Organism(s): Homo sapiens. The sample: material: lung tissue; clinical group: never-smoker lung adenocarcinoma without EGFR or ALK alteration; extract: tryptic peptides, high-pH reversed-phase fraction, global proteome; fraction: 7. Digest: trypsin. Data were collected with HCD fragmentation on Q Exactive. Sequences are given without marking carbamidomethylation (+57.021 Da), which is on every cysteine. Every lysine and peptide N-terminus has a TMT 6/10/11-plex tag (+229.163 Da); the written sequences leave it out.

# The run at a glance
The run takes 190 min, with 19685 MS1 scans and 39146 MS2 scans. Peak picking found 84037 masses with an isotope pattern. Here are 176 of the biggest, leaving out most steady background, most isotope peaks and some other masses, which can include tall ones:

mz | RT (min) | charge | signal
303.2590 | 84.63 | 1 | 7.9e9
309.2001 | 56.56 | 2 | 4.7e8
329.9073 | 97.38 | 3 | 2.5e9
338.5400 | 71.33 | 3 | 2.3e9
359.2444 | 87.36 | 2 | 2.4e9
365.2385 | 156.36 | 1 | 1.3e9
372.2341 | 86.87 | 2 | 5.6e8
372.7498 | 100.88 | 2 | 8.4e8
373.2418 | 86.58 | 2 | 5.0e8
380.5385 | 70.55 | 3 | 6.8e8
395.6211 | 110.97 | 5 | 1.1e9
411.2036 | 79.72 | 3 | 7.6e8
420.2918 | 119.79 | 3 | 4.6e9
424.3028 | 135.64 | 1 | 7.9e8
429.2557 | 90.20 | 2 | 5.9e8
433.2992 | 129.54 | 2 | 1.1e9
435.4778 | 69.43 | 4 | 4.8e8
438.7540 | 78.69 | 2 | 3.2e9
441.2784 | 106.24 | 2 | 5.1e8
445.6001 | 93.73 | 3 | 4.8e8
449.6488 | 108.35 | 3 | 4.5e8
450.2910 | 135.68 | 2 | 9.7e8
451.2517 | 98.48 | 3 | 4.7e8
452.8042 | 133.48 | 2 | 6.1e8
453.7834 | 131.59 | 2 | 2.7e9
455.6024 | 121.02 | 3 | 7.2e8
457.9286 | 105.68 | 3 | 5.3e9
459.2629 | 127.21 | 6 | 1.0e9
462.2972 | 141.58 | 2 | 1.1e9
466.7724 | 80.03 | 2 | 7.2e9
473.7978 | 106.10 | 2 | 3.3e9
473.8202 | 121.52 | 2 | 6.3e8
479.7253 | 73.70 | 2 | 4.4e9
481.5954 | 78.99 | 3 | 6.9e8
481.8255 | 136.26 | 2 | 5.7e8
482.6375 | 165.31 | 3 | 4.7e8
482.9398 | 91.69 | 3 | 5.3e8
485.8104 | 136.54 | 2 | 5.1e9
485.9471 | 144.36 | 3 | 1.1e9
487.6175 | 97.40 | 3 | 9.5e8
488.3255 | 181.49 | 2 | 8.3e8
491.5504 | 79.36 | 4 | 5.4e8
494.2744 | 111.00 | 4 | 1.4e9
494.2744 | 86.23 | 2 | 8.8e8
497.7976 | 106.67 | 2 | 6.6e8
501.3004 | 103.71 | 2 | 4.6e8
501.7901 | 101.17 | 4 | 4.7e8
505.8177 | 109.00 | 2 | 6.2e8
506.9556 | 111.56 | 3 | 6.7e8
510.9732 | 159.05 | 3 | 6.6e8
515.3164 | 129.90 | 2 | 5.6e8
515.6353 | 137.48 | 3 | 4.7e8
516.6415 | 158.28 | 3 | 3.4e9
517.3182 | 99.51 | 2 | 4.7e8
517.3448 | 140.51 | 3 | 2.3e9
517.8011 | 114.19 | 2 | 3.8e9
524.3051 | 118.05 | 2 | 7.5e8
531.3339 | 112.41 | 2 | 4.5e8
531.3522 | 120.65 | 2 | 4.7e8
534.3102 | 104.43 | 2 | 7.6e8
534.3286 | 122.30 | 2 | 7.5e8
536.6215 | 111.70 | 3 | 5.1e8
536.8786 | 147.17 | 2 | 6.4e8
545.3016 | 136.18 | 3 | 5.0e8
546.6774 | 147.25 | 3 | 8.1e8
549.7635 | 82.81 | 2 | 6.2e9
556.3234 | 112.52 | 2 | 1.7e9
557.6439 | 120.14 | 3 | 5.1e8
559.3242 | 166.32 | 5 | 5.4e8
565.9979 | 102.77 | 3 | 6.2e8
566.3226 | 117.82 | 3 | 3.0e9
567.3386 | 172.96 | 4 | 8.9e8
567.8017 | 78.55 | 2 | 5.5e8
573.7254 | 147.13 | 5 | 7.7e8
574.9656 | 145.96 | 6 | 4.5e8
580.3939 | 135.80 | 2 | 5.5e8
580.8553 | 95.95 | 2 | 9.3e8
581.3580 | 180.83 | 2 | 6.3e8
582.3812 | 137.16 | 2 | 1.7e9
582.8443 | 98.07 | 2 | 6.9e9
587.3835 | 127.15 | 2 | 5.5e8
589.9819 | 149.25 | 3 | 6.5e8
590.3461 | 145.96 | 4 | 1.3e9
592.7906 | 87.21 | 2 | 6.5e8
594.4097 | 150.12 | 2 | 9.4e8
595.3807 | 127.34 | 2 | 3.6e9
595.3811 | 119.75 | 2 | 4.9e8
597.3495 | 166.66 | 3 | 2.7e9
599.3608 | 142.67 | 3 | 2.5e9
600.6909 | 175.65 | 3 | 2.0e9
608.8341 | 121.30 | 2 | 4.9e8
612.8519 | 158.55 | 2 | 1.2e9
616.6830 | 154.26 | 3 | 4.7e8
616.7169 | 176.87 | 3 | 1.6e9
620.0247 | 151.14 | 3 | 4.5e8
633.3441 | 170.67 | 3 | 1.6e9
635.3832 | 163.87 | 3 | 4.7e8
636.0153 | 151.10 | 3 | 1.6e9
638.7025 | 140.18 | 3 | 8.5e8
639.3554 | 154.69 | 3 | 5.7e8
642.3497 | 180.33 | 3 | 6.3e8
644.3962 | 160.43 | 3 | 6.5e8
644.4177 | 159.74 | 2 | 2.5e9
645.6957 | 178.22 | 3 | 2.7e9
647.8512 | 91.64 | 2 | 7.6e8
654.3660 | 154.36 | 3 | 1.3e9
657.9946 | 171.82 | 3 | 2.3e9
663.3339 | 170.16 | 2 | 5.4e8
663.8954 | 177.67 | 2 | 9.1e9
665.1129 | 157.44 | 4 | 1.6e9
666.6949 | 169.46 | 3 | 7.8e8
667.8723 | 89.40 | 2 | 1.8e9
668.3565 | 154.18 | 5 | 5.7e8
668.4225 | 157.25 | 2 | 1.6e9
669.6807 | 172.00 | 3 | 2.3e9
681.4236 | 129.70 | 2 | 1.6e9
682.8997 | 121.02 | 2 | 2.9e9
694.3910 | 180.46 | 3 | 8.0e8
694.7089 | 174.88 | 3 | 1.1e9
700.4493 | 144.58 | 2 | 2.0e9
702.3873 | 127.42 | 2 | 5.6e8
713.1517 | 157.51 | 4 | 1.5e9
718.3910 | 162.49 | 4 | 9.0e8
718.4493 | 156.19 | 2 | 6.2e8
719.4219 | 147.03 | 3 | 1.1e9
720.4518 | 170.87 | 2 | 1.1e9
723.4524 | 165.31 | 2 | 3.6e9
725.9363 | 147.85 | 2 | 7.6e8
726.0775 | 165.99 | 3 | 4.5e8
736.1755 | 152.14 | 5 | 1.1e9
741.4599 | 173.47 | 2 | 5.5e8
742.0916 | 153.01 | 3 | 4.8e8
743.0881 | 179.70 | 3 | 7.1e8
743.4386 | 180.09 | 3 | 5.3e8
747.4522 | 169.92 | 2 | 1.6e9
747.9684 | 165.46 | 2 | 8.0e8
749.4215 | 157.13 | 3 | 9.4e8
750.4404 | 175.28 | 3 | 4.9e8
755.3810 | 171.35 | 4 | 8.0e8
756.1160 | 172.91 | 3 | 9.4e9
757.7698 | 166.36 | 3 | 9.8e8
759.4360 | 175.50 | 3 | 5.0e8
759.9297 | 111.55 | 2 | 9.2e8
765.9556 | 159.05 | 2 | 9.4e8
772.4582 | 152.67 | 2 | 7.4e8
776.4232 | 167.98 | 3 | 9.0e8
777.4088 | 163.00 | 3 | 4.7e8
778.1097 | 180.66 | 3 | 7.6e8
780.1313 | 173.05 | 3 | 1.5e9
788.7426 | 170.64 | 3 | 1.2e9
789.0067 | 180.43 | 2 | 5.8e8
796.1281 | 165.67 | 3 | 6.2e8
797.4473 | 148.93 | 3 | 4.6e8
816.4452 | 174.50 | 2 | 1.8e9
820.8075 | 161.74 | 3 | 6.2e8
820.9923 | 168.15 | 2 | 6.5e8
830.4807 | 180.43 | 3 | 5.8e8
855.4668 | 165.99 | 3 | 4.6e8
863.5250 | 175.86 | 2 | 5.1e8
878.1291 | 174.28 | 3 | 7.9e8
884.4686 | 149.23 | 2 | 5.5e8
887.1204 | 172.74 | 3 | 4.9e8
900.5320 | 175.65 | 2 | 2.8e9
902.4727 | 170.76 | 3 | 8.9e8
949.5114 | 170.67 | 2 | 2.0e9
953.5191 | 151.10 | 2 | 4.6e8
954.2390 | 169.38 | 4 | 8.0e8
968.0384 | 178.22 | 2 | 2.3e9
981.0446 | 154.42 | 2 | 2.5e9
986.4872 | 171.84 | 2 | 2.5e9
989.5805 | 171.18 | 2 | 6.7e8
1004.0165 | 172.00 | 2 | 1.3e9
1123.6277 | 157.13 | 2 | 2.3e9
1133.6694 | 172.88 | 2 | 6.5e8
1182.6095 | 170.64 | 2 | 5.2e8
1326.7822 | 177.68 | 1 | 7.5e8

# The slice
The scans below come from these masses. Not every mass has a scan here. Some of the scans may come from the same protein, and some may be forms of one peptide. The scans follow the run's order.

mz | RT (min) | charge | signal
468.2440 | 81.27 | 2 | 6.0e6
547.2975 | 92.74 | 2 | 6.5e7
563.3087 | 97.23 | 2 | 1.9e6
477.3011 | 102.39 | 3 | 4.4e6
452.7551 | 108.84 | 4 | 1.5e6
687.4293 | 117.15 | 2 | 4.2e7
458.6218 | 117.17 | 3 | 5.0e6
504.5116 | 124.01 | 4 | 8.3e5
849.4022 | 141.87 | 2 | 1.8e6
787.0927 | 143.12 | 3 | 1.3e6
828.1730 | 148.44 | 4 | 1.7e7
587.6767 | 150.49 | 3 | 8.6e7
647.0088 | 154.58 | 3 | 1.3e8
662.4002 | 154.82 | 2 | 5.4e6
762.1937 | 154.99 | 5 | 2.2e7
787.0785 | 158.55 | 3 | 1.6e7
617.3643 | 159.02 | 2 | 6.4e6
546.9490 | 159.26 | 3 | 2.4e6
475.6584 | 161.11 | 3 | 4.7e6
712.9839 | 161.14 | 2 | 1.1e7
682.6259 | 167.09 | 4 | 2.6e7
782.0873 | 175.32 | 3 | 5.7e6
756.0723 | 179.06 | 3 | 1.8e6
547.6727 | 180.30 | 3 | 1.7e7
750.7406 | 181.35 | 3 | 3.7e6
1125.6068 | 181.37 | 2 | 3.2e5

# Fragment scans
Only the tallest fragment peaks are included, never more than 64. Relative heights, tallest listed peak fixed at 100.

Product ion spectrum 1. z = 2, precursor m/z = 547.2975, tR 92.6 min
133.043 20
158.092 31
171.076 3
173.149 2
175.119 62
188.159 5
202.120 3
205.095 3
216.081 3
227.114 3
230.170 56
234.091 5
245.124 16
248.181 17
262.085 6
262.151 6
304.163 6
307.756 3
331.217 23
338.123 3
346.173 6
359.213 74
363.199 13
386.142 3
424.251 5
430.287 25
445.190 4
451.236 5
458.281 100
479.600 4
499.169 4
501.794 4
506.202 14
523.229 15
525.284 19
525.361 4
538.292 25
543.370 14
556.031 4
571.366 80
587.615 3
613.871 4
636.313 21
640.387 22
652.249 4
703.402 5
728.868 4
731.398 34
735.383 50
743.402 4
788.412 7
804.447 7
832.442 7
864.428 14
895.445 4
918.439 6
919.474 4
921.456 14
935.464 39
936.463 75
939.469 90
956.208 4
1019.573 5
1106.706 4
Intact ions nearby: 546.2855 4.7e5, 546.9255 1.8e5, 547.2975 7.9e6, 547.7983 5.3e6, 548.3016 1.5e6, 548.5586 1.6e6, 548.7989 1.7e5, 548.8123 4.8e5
Proposed peptide: EVICTSR
Chance of being right: 99%
Fragment ions: 133.043 [imm(C(cam))] | 158.092 [y1-NH3] | 175.119 [y1] | 230.170 [tag ion] | 234.091 [int. CT-CO] | 245.124 [y2-NH3] | 262.085 [int. CT] | 262.151 [y2] | 331.217 [a1] | 346.173 [y3-NH3] | 359.213 [b1] | 363.199 [y3] | 430.287 [a2] | 458.281 [b2] | 506.202 [y4-NH3] | 523.229 [y4] | 538.292 [prec-H2O²⁺] | 543.370 [a3] | 571.366 [b3] | 636.313 [y5] | 703.402 [a4] | 731.398 [b4] | 735.383 [y6] | 804.447 [a5] | 832.442 [b5] | 919.474 [b6]

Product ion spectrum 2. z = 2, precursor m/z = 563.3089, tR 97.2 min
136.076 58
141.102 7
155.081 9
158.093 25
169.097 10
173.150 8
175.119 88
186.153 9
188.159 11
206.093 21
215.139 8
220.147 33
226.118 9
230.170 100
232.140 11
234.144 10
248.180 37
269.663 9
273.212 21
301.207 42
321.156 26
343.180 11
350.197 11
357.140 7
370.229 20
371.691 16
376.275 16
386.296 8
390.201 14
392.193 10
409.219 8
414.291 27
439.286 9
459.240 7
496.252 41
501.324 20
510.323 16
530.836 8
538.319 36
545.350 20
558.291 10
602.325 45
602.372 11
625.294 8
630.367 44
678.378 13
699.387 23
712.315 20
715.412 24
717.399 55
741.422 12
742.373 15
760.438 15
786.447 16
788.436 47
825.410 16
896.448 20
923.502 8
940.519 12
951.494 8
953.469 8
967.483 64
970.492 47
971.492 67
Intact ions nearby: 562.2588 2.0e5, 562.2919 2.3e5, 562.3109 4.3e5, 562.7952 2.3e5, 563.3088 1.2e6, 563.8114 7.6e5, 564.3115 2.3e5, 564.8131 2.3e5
Proposed peptide: AISESAYR
Chance of being right: 99%
Fragment ions: 136.076 [imm(Y)] | 158.093 [y1-NH3] | 175.119 [y1] | 230.170 [tag ion] | 273.212 [a1] | 301.207 [b1] | 321.156 [y2-NH3] | 386.296 [a2] | 392.193 [y3-NH3] | 409.219 [y3] | 414.291 [b2] | 496.252 [y4] | 501.324 [b3] | 602.372 [a4] | 625.294 [y5] | 630.367 [b4] | 699.387 [b5-H2O] | 717.399 [b5] | 760.438 [a6] | 788.436 [b6] | 825.410 [y7] | 923.502 [a7] | 951.494 [b7]

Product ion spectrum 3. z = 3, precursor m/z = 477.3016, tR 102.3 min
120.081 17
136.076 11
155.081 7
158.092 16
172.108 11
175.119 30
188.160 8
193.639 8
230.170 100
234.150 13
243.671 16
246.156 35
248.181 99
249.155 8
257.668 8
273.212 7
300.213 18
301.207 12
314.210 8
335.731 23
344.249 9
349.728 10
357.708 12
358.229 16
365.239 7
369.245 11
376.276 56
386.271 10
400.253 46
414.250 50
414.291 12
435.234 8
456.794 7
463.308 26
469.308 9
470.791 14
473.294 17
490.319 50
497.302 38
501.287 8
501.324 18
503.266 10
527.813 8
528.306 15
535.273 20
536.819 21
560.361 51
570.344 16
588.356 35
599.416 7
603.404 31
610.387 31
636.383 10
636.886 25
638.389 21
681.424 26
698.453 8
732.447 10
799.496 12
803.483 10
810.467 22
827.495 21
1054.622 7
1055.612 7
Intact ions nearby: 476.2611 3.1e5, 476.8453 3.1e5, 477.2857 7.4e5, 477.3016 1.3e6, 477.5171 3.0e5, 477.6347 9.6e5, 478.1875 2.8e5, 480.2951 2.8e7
Proposed peptide: RQLAELNK
Chance of being right: 99%
Fragment ions: 193.639 [b1²⁺] | 230.170 [tag ion] | 249.155 [b2-NH3²⁺] | 257.668 [b2²⁺] | 314.210 [b3²⁺] | 349.728 [b4²⁺] | 376.276 [y1] | 386.271 [b1] | 414.250 [b5²⁺] | 470.791 [b6²⁺] | 473.294 [y2-NH3] | 490.319 [y2] | 497.302 [b2-NH3] | 527.813 [b7²⁺] | 599.416 [a3] | 603.404 [y3] | 610.387 [b3-NH3] | 681.424 [b4-NH3] | 698.453 [b4] | 732.447 [y4] | 799.496 [a5] | 803.483 [y5] | 810.467 [b5-NH3] | 827.495 [b5] | 1054.622 [b7]

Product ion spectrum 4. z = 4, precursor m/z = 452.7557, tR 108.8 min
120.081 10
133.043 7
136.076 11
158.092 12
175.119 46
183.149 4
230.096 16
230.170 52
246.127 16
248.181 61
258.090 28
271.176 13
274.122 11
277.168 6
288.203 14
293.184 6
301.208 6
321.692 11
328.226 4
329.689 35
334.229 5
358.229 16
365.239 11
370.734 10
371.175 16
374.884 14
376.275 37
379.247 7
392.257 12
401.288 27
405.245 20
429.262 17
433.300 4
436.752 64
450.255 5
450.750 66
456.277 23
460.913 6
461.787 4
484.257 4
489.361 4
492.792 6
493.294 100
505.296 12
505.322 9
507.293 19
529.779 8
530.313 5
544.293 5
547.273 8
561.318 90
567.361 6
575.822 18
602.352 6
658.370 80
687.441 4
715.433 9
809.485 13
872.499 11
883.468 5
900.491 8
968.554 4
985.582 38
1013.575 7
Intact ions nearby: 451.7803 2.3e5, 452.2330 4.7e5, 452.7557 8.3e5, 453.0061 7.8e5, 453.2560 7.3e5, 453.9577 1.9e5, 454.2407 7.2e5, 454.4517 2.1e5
Proposed peptide: SRPLGCLHPCILR
Chance of being right: 99%
Fragment ions: 133.043 [imm(C(cam))] | 158.092 [y1-NH3] | 175.119 [y1] | 230.170 [tag ion] | 271.176 [y2-NH3] | 277.168 [b3-NH3²⁺] | 288.203 [y2] | 329.689 [y5²⁺] | 370.734 [b5²⁺] | 371.175 [int. PCI] | 401.288 [y3] | 450.750 [b6²⁺] | 456.277 [b2-NH3] | 484.257 [int. PCIL] | 507.293 [b7²⁺] | 544.293 [y4-NH3] | 561.318 [y4] | 575.822 [b8²⁺] | 658.370 [y5] | 872.499 [a6] | 883.468 [b6-NH3] | 900.491 [b6] | 985.582 [a7] | 1013.575 [b7]

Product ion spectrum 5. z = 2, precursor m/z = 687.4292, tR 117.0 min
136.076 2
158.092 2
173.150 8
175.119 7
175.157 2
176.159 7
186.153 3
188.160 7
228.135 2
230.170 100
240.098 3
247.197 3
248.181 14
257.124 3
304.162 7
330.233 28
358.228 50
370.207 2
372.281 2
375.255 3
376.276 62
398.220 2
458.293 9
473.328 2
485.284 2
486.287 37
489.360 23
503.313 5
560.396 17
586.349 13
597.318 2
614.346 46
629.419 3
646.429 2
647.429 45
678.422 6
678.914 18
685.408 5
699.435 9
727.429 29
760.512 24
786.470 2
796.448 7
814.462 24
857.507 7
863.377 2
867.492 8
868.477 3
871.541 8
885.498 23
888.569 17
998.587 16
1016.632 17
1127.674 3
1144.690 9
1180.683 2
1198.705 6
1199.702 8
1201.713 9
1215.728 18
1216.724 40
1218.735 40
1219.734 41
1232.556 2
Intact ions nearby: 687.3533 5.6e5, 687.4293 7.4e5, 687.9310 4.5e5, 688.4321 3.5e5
Proposed peptide: QQQLSALK
Chance of being right: 99%
Fragment ions: 230.170 [tag ion] | 257.124 [int. QQ] | 330.233 [a1] | 358.228 [b1] | 370.207 [int. QQL] | 376.276 [y1] | 458.293 [a2] | 486.287 [b2] | 489.360 [y2] | 560.396 [y3] | 586.349 [a3] | 597.318 [b3-NH3] | 614.346 [b3] | 629.419 [y4-H2O] | 647.429 [y4] | 678.422 [prec-H2O²⁺] | 678.914 [prec-NH3²⁺] | 699.435 [a4] | 727.429 [b4] | 760.512 [y5] | 786.470 [a5] | 796.448 [b5-H2O] | 814.462 [b5] | 857.507 [a6] | 867.492 [b6-H2O] | 868.477 [b6-NH3] | 871.541 [y6-NH3] | 885.498 [b6] | 888.569 [y6] | 998.587 [b7] | 1016.632 [y7]

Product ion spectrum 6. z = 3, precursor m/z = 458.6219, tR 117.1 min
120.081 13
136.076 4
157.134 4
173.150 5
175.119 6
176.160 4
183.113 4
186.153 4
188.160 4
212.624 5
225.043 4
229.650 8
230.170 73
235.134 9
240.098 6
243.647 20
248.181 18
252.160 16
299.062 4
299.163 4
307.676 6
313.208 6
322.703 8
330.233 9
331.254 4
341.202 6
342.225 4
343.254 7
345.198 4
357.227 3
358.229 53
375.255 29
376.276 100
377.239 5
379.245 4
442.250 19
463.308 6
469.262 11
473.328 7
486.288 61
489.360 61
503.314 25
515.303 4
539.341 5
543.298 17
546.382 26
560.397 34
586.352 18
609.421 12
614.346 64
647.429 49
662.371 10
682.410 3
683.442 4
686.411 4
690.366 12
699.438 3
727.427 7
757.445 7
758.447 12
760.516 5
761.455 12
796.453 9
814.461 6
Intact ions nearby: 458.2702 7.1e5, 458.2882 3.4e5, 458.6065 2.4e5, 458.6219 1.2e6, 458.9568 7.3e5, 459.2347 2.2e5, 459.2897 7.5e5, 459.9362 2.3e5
Same neutral mass as scan 5, at another charge and at about the same time. The peaks in common include that scan's b3, b4, b5, y1, y2, y3, y4 and y5.
Proposed peptide: QQQLSALK
Chance of being right: 99%
Fragment ions: 230.170 [tag ion] | 330.233 [a1] | 358.229 [b1] | 376.276 [y1] | 469.262 [b2-NH3] | 486.288 [b2] | 489.360 [y2] | 560.397 [y3] | 586.352 [a3] | 614.346 [b3] | 647.429 [y4] | 699.438 [a4] | 727.427 [b4] | 760.516 [y5] | 796.453 [b5-H2O] | 814.461 [b5]

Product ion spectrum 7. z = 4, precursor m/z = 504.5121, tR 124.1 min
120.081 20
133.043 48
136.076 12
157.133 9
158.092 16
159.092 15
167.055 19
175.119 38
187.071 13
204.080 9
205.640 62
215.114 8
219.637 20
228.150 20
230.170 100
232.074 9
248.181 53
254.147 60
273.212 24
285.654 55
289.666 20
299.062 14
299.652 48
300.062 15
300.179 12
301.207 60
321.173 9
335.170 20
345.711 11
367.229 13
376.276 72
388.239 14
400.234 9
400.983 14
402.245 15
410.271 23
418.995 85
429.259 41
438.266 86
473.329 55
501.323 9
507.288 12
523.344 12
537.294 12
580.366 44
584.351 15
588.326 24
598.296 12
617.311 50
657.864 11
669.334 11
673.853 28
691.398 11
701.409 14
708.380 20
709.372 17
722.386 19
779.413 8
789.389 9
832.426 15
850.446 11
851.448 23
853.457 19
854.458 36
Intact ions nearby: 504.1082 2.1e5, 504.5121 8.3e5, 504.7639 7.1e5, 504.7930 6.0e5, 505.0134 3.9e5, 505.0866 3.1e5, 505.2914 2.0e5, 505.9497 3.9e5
Proposed peptide: AHCAICTDRIWGLGR
Chance of being right: 99%
Fragment ions: 133.043 [imm(C(cam))] | 158.092 [y1-NH3] | 159.092 [imm(W)] | 175.119 [y1] | 215.114 [y2-NH3] | 219.637 [b2²⁺] | 230.170 [tag ion] | 273.212 [a1] | 299.652 [b3²⁺] | 301.207 [b1] | 335.170 [b4²⁺] | 402.245 [y4] | 410.271 [a2] | 429.259 [y7²⁺] | 438.266 [b2] | 537.294 [y9²⁺] | 588.326 [y5] | 598.296 [b3] | 617.311 [y10²⁺] | 669.334 [b4] | 673.853 [y11²⁺] | 701.409 [y6] | 709.372 [y12²⁺] | 789.389 [y13²⁺]

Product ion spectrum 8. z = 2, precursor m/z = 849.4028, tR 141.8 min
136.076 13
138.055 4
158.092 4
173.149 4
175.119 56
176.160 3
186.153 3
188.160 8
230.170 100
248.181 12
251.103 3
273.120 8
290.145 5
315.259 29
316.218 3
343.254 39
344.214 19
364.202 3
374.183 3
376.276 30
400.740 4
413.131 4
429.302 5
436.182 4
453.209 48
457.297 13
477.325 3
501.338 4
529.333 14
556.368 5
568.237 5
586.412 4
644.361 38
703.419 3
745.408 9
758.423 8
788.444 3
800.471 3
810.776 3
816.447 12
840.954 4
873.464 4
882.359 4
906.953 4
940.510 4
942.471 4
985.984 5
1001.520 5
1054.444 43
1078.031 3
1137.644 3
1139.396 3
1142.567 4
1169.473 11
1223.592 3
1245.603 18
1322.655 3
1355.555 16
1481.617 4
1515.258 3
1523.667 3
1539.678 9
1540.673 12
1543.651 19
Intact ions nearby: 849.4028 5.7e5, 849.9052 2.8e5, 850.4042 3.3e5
Proposed peptide: LWDTAGQEDYDR
Chance of being right: 99%
Fragment ions: 136.076 [imm(Y)] | 158.092 [y1-NH3] | 175.119 [y1] | 230.170 [tag ion] | 273.120 [y2-NH3] | 290.145 [y2] | 315.259 [a1] | 343.254 [b1] | 436.182 [y3-NH3] | 453.209 [y3] | 501.338 [a2] | 529.333 [b2] | 568.237 [y4] | 644.361 [b3] | 745.408 [b4] | 816.447 [b5] | 873.464 [b6] | 882.359 [y7] | 1001.520 [b7] | 1054.444 [y9] | 1169.473 [y10] | 1245.603 [b9] | 1355.555 [y11] | 1523.667 [b11]

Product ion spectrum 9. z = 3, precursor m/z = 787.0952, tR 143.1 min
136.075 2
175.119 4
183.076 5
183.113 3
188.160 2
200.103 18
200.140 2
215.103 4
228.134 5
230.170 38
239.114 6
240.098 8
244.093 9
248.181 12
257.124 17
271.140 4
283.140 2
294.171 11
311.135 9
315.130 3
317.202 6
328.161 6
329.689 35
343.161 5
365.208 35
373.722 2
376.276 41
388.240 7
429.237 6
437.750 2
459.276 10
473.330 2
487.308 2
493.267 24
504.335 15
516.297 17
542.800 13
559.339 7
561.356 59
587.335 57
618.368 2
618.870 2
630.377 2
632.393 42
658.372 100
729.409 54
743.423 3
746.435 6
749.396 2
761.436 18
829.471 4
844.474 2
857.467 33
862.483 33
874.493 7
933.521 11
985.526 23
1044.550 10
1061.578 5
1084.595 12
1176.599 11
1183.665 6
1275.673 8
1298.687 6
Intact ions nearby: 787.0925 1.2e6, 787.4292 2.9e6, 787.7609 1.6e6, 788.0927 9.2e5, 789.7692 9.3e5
Proposed peptide: SAAGAAAQQVVDQATEAGQK
Chance of being right: 99%
Fragment ions: 200.103 [int. AQ] | 200.140 [int. QV-CO] | 215.103 [int. VD] | 228.134 [int. QV] | 230.170 [tag ion] | 244.093 [int. DQ] | 257.124 [int. QQ] | 271.140 [int. AAQ] | 315.130 [int. DQA] | 317.202 [b1] | 328.161 [int. AQQ] | 343.161 [int. VDQ] | 376.276 [y1] | 388.240 [b2] | 459.276 [b3] | 487.308 [y2-NH3] | 504.335 [y2] | 516.297 [b4] | 559.339 [a5] | 561.356 [y3] | 587.335 [b5] | 630.377 [a6] | 632.393 [y4] | 658.372 [b6] | 729.409 [b7] | 743.423 [y5-H2O] | 761.436 [y5] | 829.471 [a8] | 844.474 [y6-H2O] | 857.467 [b8] | 862.483 [y6] | 933.521 [y7] | 985.526 [b9] | 1044.550 [y8-NH3] | 1061.578 [y8] | 1084.595 [b10] | 1176.599 [y9] | 1183.665 [b11] | 1275.673 [y10] | 1298.687 [b12]

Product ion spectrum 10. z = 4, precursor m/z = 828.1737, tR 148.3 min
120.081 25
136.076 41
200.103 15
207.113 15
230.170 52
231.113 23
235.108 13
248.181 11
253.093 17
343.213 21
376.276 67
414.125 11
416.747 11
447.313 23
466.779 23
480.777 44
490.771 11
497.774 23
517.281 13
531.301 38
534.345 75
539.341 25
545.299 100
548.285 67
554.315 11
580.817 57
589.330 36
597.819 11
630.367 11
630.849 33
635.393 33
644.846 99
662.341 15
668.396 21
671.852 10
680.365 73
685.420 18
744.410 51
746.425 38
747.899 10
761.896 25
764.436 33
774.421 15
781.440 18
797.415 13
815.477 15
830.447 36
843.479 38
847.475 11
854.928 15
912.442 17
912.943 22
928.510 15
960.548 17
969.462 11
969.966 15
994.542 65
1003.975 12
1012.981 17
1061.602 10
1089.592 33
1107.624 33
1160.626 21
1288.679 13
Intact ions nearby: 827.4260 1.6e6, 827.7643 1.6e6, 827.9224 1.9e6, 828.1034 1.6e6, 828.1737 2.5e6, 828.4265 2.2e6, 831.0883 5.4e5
Proposed peptide: RAVEFQEAQAYADDNSLLFM[+15.9949]ETSAK via the M+1 peak
Chance of being right: 90%
Fragment ions: 120.081 [imm(F)] | 136.076 [imm(Y)] | 200.103 [int. AQ] | 207.113 [int. AY-CO] | 230.170 [tag ion] | 235.108 [int. AY] | 343.213 [b4²⁺] | 376.276 [y1] | 416.747 [b5²⁺] | 447.313 [y2] | 480.777 [b6²⁺] | 534.345 [y3] | 545.299 [b7²⁺] | 580.817 [b8²⁺] | 635.393 [y4] | 644.846 [b9²⁺] | 668.396 [b4-NH3] | 671.852 [b10-NH3²⁺] | 680.365 [b10²⁺] | 685.420 [b4] | 746.425 [y5-H2O] | 761.896 [b11²⁺] | 764.436 [y5] | 797.415 [b12²⁺] | 847.475 [y6-CH4SO] | 854.928 [b13²⁺] | 912.442 [b14²⁺] | 912.943 [b14²⁺ isotope] | 960.548 [b6] | 969.462 [b15²⁺] | 969.966 [b15²⁺ isotope] | 994.542 [y7-CH4SO] | 1003.975 [b16-H2O²⁺] | 1012.981 [b16²⁺] | 1089.592 [b7] | 1107.624 [y8-CH4SO] | 1160.626 [b8] | 1288.679 [b9]

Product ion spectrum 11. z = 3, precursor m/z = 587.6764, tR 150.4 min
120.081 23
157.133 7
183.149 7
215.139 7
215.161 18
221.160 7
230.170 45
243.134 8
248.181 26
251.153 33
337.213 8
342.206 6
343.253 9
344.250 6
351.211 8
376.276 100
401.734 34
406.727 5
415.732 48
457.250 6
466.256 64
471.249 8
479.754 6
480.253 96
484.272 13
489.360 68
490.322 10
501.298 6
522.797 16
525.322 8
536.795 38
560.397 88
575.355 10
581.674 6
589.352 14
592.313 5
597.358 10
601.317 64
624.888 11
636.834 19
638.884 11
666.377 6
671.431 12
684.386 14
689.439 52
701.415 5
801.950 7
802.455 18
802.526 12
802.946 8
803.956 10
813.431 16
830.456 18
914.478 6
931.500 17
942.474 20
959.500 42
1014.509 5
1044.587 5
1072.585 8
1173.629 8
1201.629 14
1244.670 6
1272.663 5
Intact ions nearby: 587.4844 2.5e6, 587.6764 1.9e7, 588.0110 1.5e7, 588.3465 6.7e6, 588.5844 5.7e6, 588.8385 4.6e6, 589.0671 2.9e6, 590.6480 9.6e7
Proposed peptide: RDLSEELEALK
Chance of being right: 99%
Fragment ions: 215.139 [int. EL-CO] | 230.170 [tag ion] | 243.134 [int. EL] | 251.153 [b2²⁺] | 342.206 [b4-H2O²⁺] | 351.211 [b4²⁺] | 376.276 [y1] | 406.727 [b5-H2O²⁺] | 415.732 [b5²⁺] | 471.249 [b6-H2O²⁺] | 480.253 [b6²⁺] | 484.272 [b2-NH3] | 489.360 [y2] | 501.298 [b2] | 536.795 [b7²⁺] | 560.397 [y3] | 581.674 [prec-H2O³⁺] | 592.313 [b8-H2O²⁺] | 597.358 [b3-NH3] | 601.317 [b8²⁺] | 636.834 [b9²⁺] | 671.431 [y4-H2O] | 684.386 [b4-NH3] | 689.439 [y4] | 701.415 [b4] | 802.526 [y5] | 813.431 [b5-NH3] | 830.456 [b5] | 931.500 [a6] | 942.474 [b6-NH3] | 959.500 [b6] | 1044.587 [a7] | 1072.585 [b7] | 1173.629 [a8] | 1201.629 [b8] | 1244.670 [a9] | 1272.663 [b9]

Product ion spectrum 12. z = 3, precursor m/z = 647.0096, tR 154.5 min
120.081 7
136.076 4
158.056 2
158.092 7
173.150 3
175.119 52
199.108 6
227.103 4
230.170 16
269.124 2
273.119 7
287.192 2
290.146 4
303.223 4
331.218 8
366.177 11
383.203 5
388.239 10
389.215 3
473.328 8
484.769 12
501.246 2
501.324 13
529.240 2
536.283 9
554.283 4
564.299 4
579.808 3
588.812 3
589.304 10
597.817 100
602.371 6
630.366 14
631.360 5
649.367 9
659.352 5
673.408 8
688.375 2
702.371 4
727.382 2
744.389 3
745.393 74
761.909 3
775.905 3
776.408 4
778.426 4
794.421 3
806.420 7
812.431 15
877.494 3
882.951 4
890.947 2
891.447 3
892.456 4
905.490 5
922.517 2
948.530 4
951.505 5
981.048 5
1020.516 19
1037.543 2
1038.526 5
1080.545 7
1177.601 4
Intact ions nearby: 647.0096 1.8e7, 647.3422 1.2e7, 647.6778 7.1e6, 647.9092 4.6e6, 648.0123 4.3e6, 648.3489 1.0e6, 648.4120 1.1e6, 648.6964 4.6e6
Proposed peptide: TGLEDPERYLFVDR
Chance of being right: 99%
Fragment ions: 120.081 [imm(F)] | 136.076 [imm(Y)] | 158.092 [y1-NH3] | 175.119 [y1] | 199.108 [int. PE-CO] | 227.103 [int. PE] | 230.170 [tag ion] | 273.119 [y2-NH3] | 290.146 [y2] | 303.223 [a1] | 331.218 [b1] | 383.203 [int. PER] | 388.239 [b2] | 389.215 [y3] | 473.328 [a3] | 484.769 [y7²⁺] | 501.324 [b3] | 536.283 [y4] | 564.299 [b8²⁺] | 588.812 [y9-H2O²⁺] | 589.304 [y9-NH3²⁺] | 597.817 [y9²⁺] | 602.371 [a4] | 630.366 [b4] | 631.360 [y5-H2O] | 649.367 [y5] | 659.352 [int. PERYL] | 702.371 [b10²⁺] | 727.382 [b5-H2O] | 745.393 [b5] | 775.905 [b11²⁺] | 776.408 [b11²⁺ isotope] | 794.421 [y6-H2O] | 806.420 [int. PERYLF] | 812.431 [y6] | 882.951 [b13²⁺] | 951.505 [y7-NH3] | 1080.545 [y8-NH3] | 1177.601 [y9-NH3]

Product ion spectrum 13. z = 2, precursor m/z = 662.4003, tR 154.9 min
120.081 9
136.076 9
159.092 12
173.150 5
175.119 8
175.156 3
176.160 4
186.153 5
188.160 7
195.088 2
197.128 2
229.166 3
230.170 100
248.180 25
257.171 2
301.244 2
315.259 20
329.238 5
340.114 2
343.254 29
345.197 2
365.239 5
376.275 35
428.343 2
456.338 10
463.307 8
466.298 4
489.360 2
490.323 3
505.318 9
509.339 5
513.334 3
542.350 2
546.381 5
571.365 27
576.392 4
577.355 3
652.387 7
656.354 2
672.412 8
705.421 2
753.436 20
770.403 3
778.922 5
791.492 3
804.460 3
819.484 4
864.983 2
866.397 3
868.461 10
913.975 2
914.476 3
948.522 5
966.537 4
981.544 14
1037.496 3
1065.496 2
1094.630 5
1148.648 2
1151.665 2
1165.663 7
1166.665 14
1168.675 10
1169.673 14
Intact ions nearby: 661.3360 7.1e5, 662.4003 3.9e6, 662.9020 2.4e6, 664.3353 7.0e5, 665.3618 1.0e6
Proposed peptide: ILDTFEK
Chance of being right: 99%
Fragment ions: 120.081 [imm(F)] | 230.170 [tag ion] | 315.259 [a1] | 343.254 [b1] | 376.275 [y1] | 428.343 [a2] | 456.338 [b2] | 505.318 [y2] | 571.365 [b3] | 652.387 [y3] | 672.412 [b4] | 753.436 [y4] | 791.492 [a5] | 819.484 [b5] | 868.461 [y5] | 948.522 [b6] | 981.544 [y6]

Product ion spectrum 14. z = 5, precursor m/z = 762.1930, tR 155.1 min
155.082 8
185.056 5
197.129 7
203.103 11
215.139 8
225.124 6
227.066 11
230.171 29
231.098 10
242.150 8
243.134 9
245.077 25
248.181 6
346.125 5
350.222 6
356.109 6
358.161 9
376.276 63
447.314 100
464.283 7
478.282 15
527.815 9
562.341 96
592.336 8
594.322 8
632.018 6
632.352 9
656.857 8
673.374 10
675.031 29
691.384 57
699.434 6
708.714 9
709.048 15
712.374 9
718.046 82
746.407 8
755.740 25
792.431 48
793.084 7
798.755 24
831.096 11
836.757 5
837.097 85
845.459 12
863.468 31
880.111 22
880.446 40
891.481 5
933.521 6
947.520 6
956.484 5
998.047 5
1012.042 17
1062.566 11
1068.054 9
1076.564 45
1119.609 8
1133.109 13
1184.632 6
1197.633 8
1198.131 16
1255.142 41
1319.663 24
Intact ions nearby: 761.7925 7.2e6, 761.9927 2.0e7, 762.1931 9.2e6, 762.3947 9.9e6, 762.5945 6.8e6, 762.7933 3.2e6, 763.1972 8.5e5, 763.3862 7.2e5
Proposed peptide: RALEQQVEEM[+15.9949]RTQLEELEDELQATEDAK via the M+1 peak
Chance of being right: 90%
Fragment ions: 230.171 [tag ion] | 346.125 [int. TED] | 350.222 [b4²⁺] | 358.161 [int. VEE] | 376.276 [y1] | 447.314 [y2] | 478.282 [b6²⁺] | 527.815 [b7²⁺] | 562.341 [y3] | 592.336 [b8²⁺] | 656.857 [b9²⁺] | 673.374 [y4-H2O] | 691.384 [y4] | 699.434 [b4] | 792.431 [y5] | 845.459 [y6-H2O] | 863.468 [y6]

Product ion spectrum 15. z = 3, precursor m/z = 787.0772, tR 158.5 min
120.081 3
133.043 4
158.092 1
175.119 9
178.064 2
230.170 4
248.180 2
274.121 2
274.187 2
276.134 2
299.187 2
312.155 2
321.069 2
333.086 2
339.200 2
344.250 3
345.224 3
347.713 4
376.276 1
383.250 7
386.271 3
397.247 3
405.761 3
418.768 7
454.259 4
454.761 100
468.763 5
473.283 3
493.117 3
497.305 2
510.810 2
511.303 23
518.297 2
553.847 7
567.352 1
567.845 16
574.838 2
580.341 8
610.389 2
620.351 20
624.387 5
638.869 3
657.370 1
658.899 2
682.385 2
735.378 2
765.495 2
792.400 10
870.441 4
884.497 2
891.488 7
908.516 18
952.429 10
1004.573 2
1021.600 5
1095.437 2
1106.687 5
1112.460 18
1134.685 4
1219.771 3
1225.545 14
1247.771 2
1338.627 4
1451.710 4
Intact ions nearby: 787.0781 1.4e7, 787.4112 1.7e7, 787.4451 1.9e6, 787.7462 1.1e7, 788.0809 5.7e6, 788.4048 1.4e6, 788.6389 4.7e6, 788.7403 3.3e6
Proposed peptide: RGPGPVDLLLCCGDFQAVR
Chance of being right: 99%
Fragment ions: 120.081 [imm(F)] | 133.043 [imm(C(cam))] | 158.092 [y1-NH3] | 175.119 [y1] | 230.170 [tag ion] | 274.121 [int. LC] | 274.187 [y2] | 276.134 [int. FQ] | 299.187 [b4²⁺] | 312.155 [int. PVD] | 321.069 [int. CC] | 333.086 [int. CGD] | 339.200 [b5-NH3²⁺] | 345.224 [y3] | 347.713 [b5²⁺] | 386.271 [b1] | 397.247 [b6²⁺] | 454.761 [b7²⁺] | 473.283 [y4] | 493.117 [int. CCGD] | 511.303 [b8²⁺] | 567.845 [b9²⁺] | 580.341 [b4-NH3] | 620.351 [y5] | 624.387 [b10²⁺] | 735.378 [y6] | 792.400 [y7] | 870.441 [b14²⁺] | 891.488 [b7-NH3] | 908.516 [b7] | 952.429 [y8] | 1004.573 [b8-NH3] | 1021.600 [b8] | 1095.437 [y9-NH3] | 1106.687 [a9] | 1112.460 [y9] | 1134.685 [b9] | 1219.771 [a10] | 1225.545 [y10] | 1247.771 [b10] | 1338.627 [y11] | 1451.710 [y12]

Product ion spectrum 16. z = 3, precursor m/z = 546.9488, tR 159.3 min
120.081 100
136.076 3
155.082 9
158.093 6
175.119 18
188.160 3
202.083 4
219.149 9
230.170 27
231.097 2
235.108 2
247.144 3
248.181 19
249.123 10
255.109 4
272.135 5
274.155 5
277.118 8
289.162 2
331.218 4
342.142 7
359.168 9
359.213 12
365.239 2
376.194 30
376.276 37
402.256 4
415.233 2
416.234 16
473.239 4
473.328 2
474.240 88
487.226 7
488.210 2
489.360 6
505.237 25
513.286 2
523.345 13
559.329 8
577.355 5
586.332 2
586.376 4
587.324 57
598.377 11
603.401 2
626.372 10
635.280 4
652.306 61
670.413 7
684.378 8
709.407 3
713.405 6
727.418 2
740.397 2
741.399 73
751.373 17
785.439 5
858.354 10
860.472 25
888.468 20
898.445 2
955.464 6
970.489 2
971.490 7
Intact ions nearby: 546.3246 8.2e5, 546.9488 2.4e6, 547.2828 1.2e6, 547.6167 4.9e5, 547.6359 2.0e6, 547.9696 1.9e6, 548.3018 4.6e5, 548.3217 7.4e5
Proposed peptide: EDLPGFVFESNR
Chance of being right: 99%
Fragment ions: 120.081 [imm(F)] | 155.082 [int. PG] | 158.093 [y1-NH3] | 175.119 [y1] | 202.083 [int. SN] | 219.149 [int. FV-CO] | 230.170 [tag ion] | 247.144 [int. FV] | 249.123 [int. FE-CO] | 272.135 [y2-NH3] | 277.118 [int. FE] | 289.162 [y2] | 331.218 [a1] | 359.168 [y3-NH3] | 359.213 [b1] | 376.194 [y3] | 415.233 [int. LPGF] | 474.240 [b2] | 487.226 [y4-H2O] | 488.210 [y4-NH3] | 505.237 [y4] | 559.329 [a3] | 587.324 [b3] | 635.280 [y5-NH3] | 652.306 [y5] | 684.378 [b4] | 713.405 [a5] | 741.399 [b5] | 751.373 [y6] | 860.472 [a6] | 888.468 [b6] | 898.445 [y7] | 955.464 [y8]
Looks chimeric with: EGPITEDFFK (3+, m/z 547.64): 376.276 [y1] | 416.234 [b2] | 513.286 [b3] | 523.345 [y2] | 626.372 [b4] | 670.413 [y3] | 727.418 [b5] | 785.439 [y4] | 971.490 [b7]

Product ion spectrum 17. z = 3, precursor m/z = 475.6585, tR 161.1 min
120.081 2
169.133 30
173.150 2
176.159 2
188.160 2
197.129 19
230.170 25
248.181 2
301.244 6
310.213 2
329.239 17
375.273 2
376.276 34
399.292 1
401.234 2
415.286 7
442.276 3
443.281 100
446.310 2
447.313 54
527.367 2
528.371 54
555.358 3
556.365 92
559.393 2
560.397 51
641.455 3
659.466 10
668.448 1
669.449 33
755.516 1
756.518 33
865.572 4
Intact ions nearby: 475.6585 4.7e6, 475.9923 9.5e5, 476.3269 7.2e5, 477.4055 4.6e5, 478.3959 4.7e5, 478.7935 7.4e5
Proposed peptide: VNIIPVIAK
Chance of being right: 99%
Fragment ions: 169.133 [int. PV-CO] | 197.129 [int. PV] | 230.170 [tag ion] | 301.244 [a1] | 310.213 [int. IPV] | 329.239 [b1] | 376.276 [y1] | 415.286 [a2] | 443.281 [b2] | 447.313 [y2] | 528.371 [a3] | 556.365 [b3] | 560.397 [y3] | 641.455 [y4-H2O] | 659.466 [y4] | 669.449 [b4] | 756.518 [y5] | 865.572 [b6]

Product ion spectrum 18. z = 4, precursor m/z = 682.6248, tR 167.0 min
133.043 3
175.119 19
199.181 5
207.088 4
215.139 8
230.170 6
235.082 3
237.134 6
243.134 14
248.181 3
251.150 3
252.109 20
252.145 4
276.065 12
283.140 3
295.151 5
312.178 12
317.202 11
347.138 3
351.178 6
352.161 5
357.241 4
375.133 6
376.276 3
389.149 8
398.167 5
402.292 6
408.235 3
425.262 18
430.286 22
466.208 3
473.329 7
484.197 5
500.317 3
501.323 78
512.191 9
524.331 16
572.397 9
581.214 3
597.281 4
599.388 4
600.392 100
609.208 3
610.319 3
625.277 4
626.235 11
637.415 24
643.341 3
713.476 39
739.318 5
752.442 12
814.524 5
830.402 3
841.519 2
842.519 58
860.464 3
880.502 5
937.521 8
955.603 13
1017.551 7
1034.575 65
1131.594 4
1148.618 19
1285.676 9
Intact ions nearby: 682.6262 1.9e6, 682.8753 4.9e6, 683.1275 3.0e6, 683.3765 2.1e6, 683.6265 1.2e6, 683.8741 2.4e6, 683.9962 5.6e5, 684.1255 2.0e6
Proposed peptide: SIAVLELICDVHNPGQDLVIHR
Chance of being right: 99%
Fragment ions: 133.043 [imm(C(cam))] | 175.119 [y1] | 215.139 [int. LE-CO] | 230.170 [tag ion] | 237.134 [int. VH] | 243.134 [int. LE] | 251.150 [int. IH] | 252.109 [int. HN] | 276.065 [int. CD] | 283.140 [int. PGQ] | 295.151 [y2-NH3] | 312.178 [y2] | 317.202 [b1] | 351.178 [int. VHN] | 352.161 [int. DVH] | 375.133 [int. CDV] | 389.149 [int. ICD] | 398.167 [int. PGQD] | 402.292 [a2] | 408.235 [y3-NH3] | 425.262 [y3] | 430.286 [b2] | 473.329 [a3] | 501.323 [b3] | 512.191 [int. CDVH] | 524.331 [y4] | 572.397 [a4] | 600.392 [b4] | 610.319 [int. PGQDLV] | 637.415 [y5] | 643.341 [y11²⁺] | 713.476 [b5] | 752.442 [y6] | 814.524 [a6] | 830.402 [y14²⁺] | 842.519 [b6] | 880.502 [y7] | 937.521 [y8] | 955.603 [b7] | 1017.551 [y9-NH3] | 1034.575 [y9] | 1131.594 [y10-NH3] | 1148.618 [y10] | 1285.676 [y11]

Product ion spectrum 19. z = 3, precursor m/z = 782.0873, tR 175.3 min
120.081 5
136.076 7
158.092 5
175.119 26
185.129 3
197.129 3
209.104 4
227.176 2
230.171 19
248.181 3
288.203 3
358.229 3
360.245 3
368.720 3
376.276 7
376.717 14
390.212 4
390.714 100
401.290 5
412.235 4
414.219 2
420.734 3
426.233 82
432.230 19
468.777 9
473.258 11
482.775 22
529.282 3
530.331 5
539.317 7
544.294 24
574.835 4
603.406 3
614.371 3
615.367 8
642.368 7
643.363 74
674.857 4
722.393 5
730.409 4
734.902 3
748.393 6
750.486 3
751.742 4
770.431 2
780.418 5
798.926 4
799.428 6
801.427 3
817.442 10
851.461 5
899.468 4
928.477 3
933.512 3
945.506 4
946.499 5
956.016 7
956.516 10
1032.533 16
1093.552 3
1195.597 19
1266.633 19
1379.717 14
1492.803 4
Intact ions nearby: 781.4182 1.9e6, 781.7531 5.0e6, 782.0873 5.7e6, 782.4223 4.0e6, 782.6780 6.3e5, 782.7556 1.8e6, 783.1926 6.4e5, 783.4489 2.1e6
Proposed peptide: QDAVHAILAYSQSAEELLR via the M+1 peak
Chance of being right: 99%
Fragment ions: 136.076 [imm(Y)] | 158.092 [y1-NH3] | 175.119 [y1] | 185.129 [int. AI] | 209.104 [int. HA] | 227.176 [int. IL] | 230.171 [tag ion] | 288.203 [y2] | 358.229 [b1] | 390.714 [b5²⁺] | 401.290 [y3] | 426.233 [b6²⁺] | 473.258 [b2] | 482.775 [b7²⁺] | 530.331 [y4] | 539.317 [b8²⁺] | 544.294 [b3] | 574.835 [b9²⁺] | 615.367 [a4] | 643.363 [b4] | 730.409 [y6] | 780.418 [b5] | 799.428 [y7-H2O] | 817.442 [y7] | 851.461 [b6] | 928.477 [y8-NH3] | 945.506 [y8] | 1032.533 [y9] | 1195.597 [y10] | 1266.633 [y11] | 1379.717 [y12] | 1492.803 [y13]

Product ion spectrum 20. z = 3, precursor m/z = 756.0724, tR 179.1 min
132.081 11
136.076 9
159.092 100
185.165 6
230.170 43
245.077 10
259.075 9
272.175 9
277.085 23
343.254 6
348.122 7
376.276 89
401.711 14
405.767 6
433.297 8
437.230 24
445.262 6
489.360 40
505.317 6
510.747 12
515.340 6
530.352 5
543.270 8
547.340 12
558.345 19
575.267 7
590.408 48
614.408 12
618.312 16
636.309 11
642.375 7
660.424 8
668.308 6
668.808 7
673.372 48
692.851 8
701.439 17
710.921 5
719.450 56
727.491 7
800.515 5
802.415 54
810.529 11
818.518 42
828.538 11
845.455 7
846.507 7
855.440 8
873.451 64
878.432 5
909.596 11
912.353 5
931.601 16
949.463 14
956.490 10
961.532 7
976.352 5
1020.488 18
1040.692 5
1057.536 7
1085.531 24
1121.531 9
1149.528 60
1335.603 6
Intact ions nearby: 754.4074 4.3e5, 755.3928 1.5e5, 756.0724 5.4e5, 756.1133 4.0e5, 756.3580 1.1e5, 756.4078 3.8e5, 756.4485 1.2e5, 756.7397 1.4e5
Proposed peptide: GTGLDEAM[+15.9949]EWLVETLK
Chance of being right: 99%
Fragment ions: 159.092 [imm(W)] | 230.170 [tag ion] | 245.077 [int. DE] | 259.075 [int. M[+15.9949]E-H2O] | 277.085 [int. M[+15.9949]E] | 348.122 [int. EAM[+15.9949]] | 376.276 [y1] | 445.262 [b3] | 489.360 [y2] | 530.352 [a4] | 558.345 [b4] | 590.408 [y3] | 673.372 [b5] | 701.439 [y4-H2O] | 719.450 [y4] | 800.515 [y5-H2O] | 802.415 [b6] | 818.518 [y5] | 845.455 [a7] | 855.440 [b7-H2O] | 873.451 [b7] | 931.601 [y6] | 956.490 [b8-CH4SO] | 1020.488 [b8] | 1085.531 [b9-CH4SO] | 1121.531 [a9] | 1149.528 [b9] | 1335.603 [b10]

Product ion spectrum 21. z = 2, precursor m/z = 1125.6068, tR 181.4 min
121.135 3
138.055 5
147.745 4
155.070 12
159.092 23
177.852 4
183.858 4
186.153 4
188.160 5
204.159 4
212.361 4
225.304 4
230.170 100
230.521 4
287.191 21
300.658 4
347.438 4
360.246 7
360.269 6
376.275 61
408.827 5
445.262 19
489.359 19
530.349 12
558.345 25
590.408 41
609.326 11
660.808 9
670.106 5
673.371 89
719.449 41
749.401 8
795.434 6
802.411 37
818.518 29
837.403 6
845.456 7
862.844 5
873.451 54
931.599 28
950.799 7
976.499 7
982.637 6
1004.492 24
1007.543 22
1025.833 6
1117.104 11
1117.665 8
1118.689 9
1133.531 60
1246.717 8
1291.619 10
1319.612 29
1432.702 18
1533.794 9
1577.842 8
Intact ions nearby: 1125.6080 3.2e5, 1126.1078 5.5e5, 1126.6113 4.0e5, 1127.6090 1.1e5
Compared with scan 20, the neutral mass is about 16.00 Da lighter. The peaks in common include that scan's b6, b7, y1, y2, y3, y4, y5 and y6. Moved by the same mass: scan 20's b8 to 1004.492, b9 to 1133.531, b10 to 1319.612.
Proposed peptide: GTGLDEAMEWLVETLK
Chance of being right: 99%
Fragment ions: 159.092 [imm(W)] | 230.170 [tag ion] | 287.191 [b1] | 360.246 [a2] | 376.275 [y1] | 445.262 [b3] | 489.359 [y2] | 530.349 [a4] | 558.345 [b4] | 590.408 [y3] | 673.371 [b5] | 719.449 [y4] | 802.411 [b6] | 818.518 [y5] | 845.456 [a7] | 873.451 [b7] | 931.599 [y6] | 976.499 [a8] | 1004.492 [b8] | 1133.531 [b9] | 1246.717 [y8] | 1291.619 [a10] | 1319.612 [b10] | 1432.702 [b11] | 1577.842 [y11]

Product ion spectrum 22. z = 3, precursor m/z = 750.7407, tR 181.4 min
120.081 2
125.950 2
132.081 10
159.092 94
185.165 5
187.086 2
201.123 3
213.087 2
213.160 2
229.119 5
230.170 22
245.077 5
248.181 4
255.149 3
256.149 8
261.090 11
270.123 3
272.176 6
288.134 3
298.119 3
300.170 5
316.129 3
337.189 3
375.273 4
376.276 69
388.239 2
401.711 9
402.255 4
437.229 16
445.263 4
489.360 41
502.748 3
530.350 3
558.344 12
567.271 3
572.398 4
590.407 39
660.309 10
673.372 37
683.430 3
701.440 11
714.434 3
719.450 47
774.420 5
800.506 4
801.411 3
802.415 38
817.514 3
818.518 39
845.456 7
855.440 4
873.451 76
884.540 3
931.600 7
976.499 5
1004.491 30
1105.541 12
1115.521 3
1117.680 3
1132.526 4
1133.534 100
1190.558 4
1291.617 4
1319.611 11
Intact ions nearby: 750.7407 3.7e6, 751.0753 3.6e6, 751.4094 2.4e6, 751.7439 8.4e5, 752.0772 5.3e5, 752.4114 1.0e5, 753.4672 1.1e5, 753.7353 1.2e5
The same neutral mass as scan 21, in a different charge state and at about the same time. Recurring here: scan 21's b9, b10, y1, y2, y3, y4, y5 and y6.
Proposed peptide: GTGLDEAMEWLVETLK
Chance of being right: 99%
Fragment ions: 159.092 [imm(W)] | 185.165 [int. LV-CO] | 201.123 [int. LD-CO] | 213.160 [int. LV] | 229.119 [int. LD] | 230.170 [tag ion] | 245.077 [int. DE] | 261.090 [int. ME] | 272.176 [int. WL-CO] | 288.134 [int. EW-CO] | 298.119 [int. EW-H2O] | 300.170 [int. WL] | 316.129 [int. EW] | 376.276 [y1] | 388.239 [b2] | 445.263 [b3] | 489.360 [y2] | 530.350 [a4] | 558.344 [b4] | 572.398 [y3-H2O] | 590.407 [y3] | 673.372 [b5] | 701.440 [y4-H2O] | 719.450 [y4] | 774.420 [a6] | 800.506 [y5-H2O] | 802.415 [b6] | 818.518 [y5] | 845.456 [a7] | 855.440 [b7-H2O] | 873.451 [b7] | 931.600 [y6] | 976.499 [a8] | 1004.491 [b8] | 1105.541 [a9] | 1115.521 [b9-H2O] | 1117.680 [y7] | 1133.534 [b9] | 1291.617 [a10] | 1319.611 [b10]

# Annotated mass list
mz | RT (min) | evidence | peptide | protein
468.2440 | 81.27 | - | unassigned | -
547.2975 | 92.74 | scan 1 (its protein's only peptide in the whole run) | EVICTSR | LSM4 (rests on one peptide)
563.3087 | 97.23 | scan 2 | AISESAYR | MYH10
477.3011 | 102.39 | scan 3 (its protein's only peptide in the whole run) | RQLAELNK | UBE2G1 (rests on one peptide)
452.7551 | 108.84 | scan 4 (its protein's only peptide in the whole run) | SRPLGCLHPCILR | NFXL1 (rests on one peptide)
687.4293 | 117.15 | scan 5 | QQQLSALK | MYH10
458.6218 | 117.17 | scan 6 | QQQLSALK | MYH10
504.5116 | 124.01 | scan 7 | AHCAICTDRIWGLGR | PRKCI
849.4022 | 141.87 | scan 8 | LWDTAGQEDYDR | RHOA (or a close relative)
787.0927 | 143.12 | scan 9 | SAAGAAAQQVVDQATEAGQK | ADIRF
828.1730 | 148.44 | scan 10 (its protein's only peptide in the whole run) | RAVEFQEAQAYADDNSLLFM[+15.9949]ETSAK via the M+1 peak | RAB5C (rests on one peptide)
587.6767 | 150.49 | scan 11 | RDLSEELEALK | MYH10
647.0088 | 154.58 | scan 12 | TGLEDPERYLFVDR | MYH10
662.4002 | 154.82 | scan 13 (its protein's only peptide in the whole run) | ILDTFEK | ITGAL (rests on one peptide)
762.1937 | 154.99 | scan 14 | RALEQQVEEM[+15.9949]RTQLEELEDELQATEDAK via the M+1 peak | MYH10
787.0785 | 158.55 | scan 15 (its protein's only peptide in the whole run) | RGPGPVDLLLCCGDFQAVR | DBR1 (rests on one peptide)
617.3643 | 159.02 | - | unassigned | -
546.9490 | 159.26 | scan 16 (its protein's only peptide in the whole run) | EDLPGFVFESNR | HECTD1 (rests on one peptide)
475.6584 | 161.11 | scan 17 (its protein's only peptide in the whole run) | VNIIPVIAK | SEPTIN3 (or a close relative) (rests on one peptide)
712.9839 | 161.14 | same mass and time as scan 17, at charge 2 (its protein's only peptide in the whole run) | VNIIPVIAK | SEPTIN3 (or a close relative) (rests on one peptide)
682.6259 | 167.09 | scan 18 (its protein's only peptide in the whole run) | SIAVLELICDVHNPGQDLVIHR | GTF3C4 (rests on one peptide)
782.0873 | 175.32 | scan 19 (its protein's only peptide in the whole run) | QDAVHAILAYSQSAEELLR via the M+1 peak | C3orf38 (rests on one peptide)
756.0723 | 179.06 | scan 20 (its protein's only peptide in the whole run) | GTGLDEAM[+15.9949]EWLVETLK | ARL1 (rests on one peptide)
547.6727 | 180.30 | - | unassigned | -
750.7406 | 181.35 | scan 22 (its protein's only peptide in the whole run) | GTGLDEAMEWLVETLK | ARL1 (rests on one peptide)
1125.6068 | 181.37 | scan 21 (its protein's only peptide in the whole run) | GTGLDEAMEWLVETLK | ARL1 (rests on one peptide)

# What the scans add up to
- Scans 2, 5, 6, 11, 12 and 14: 5 peptides of Myosin-10 (MYH10, P35580). These scans cover residues 5-18, 156-163, 810-817, 1142-1152 and 1535-1562 of its 1976 residues.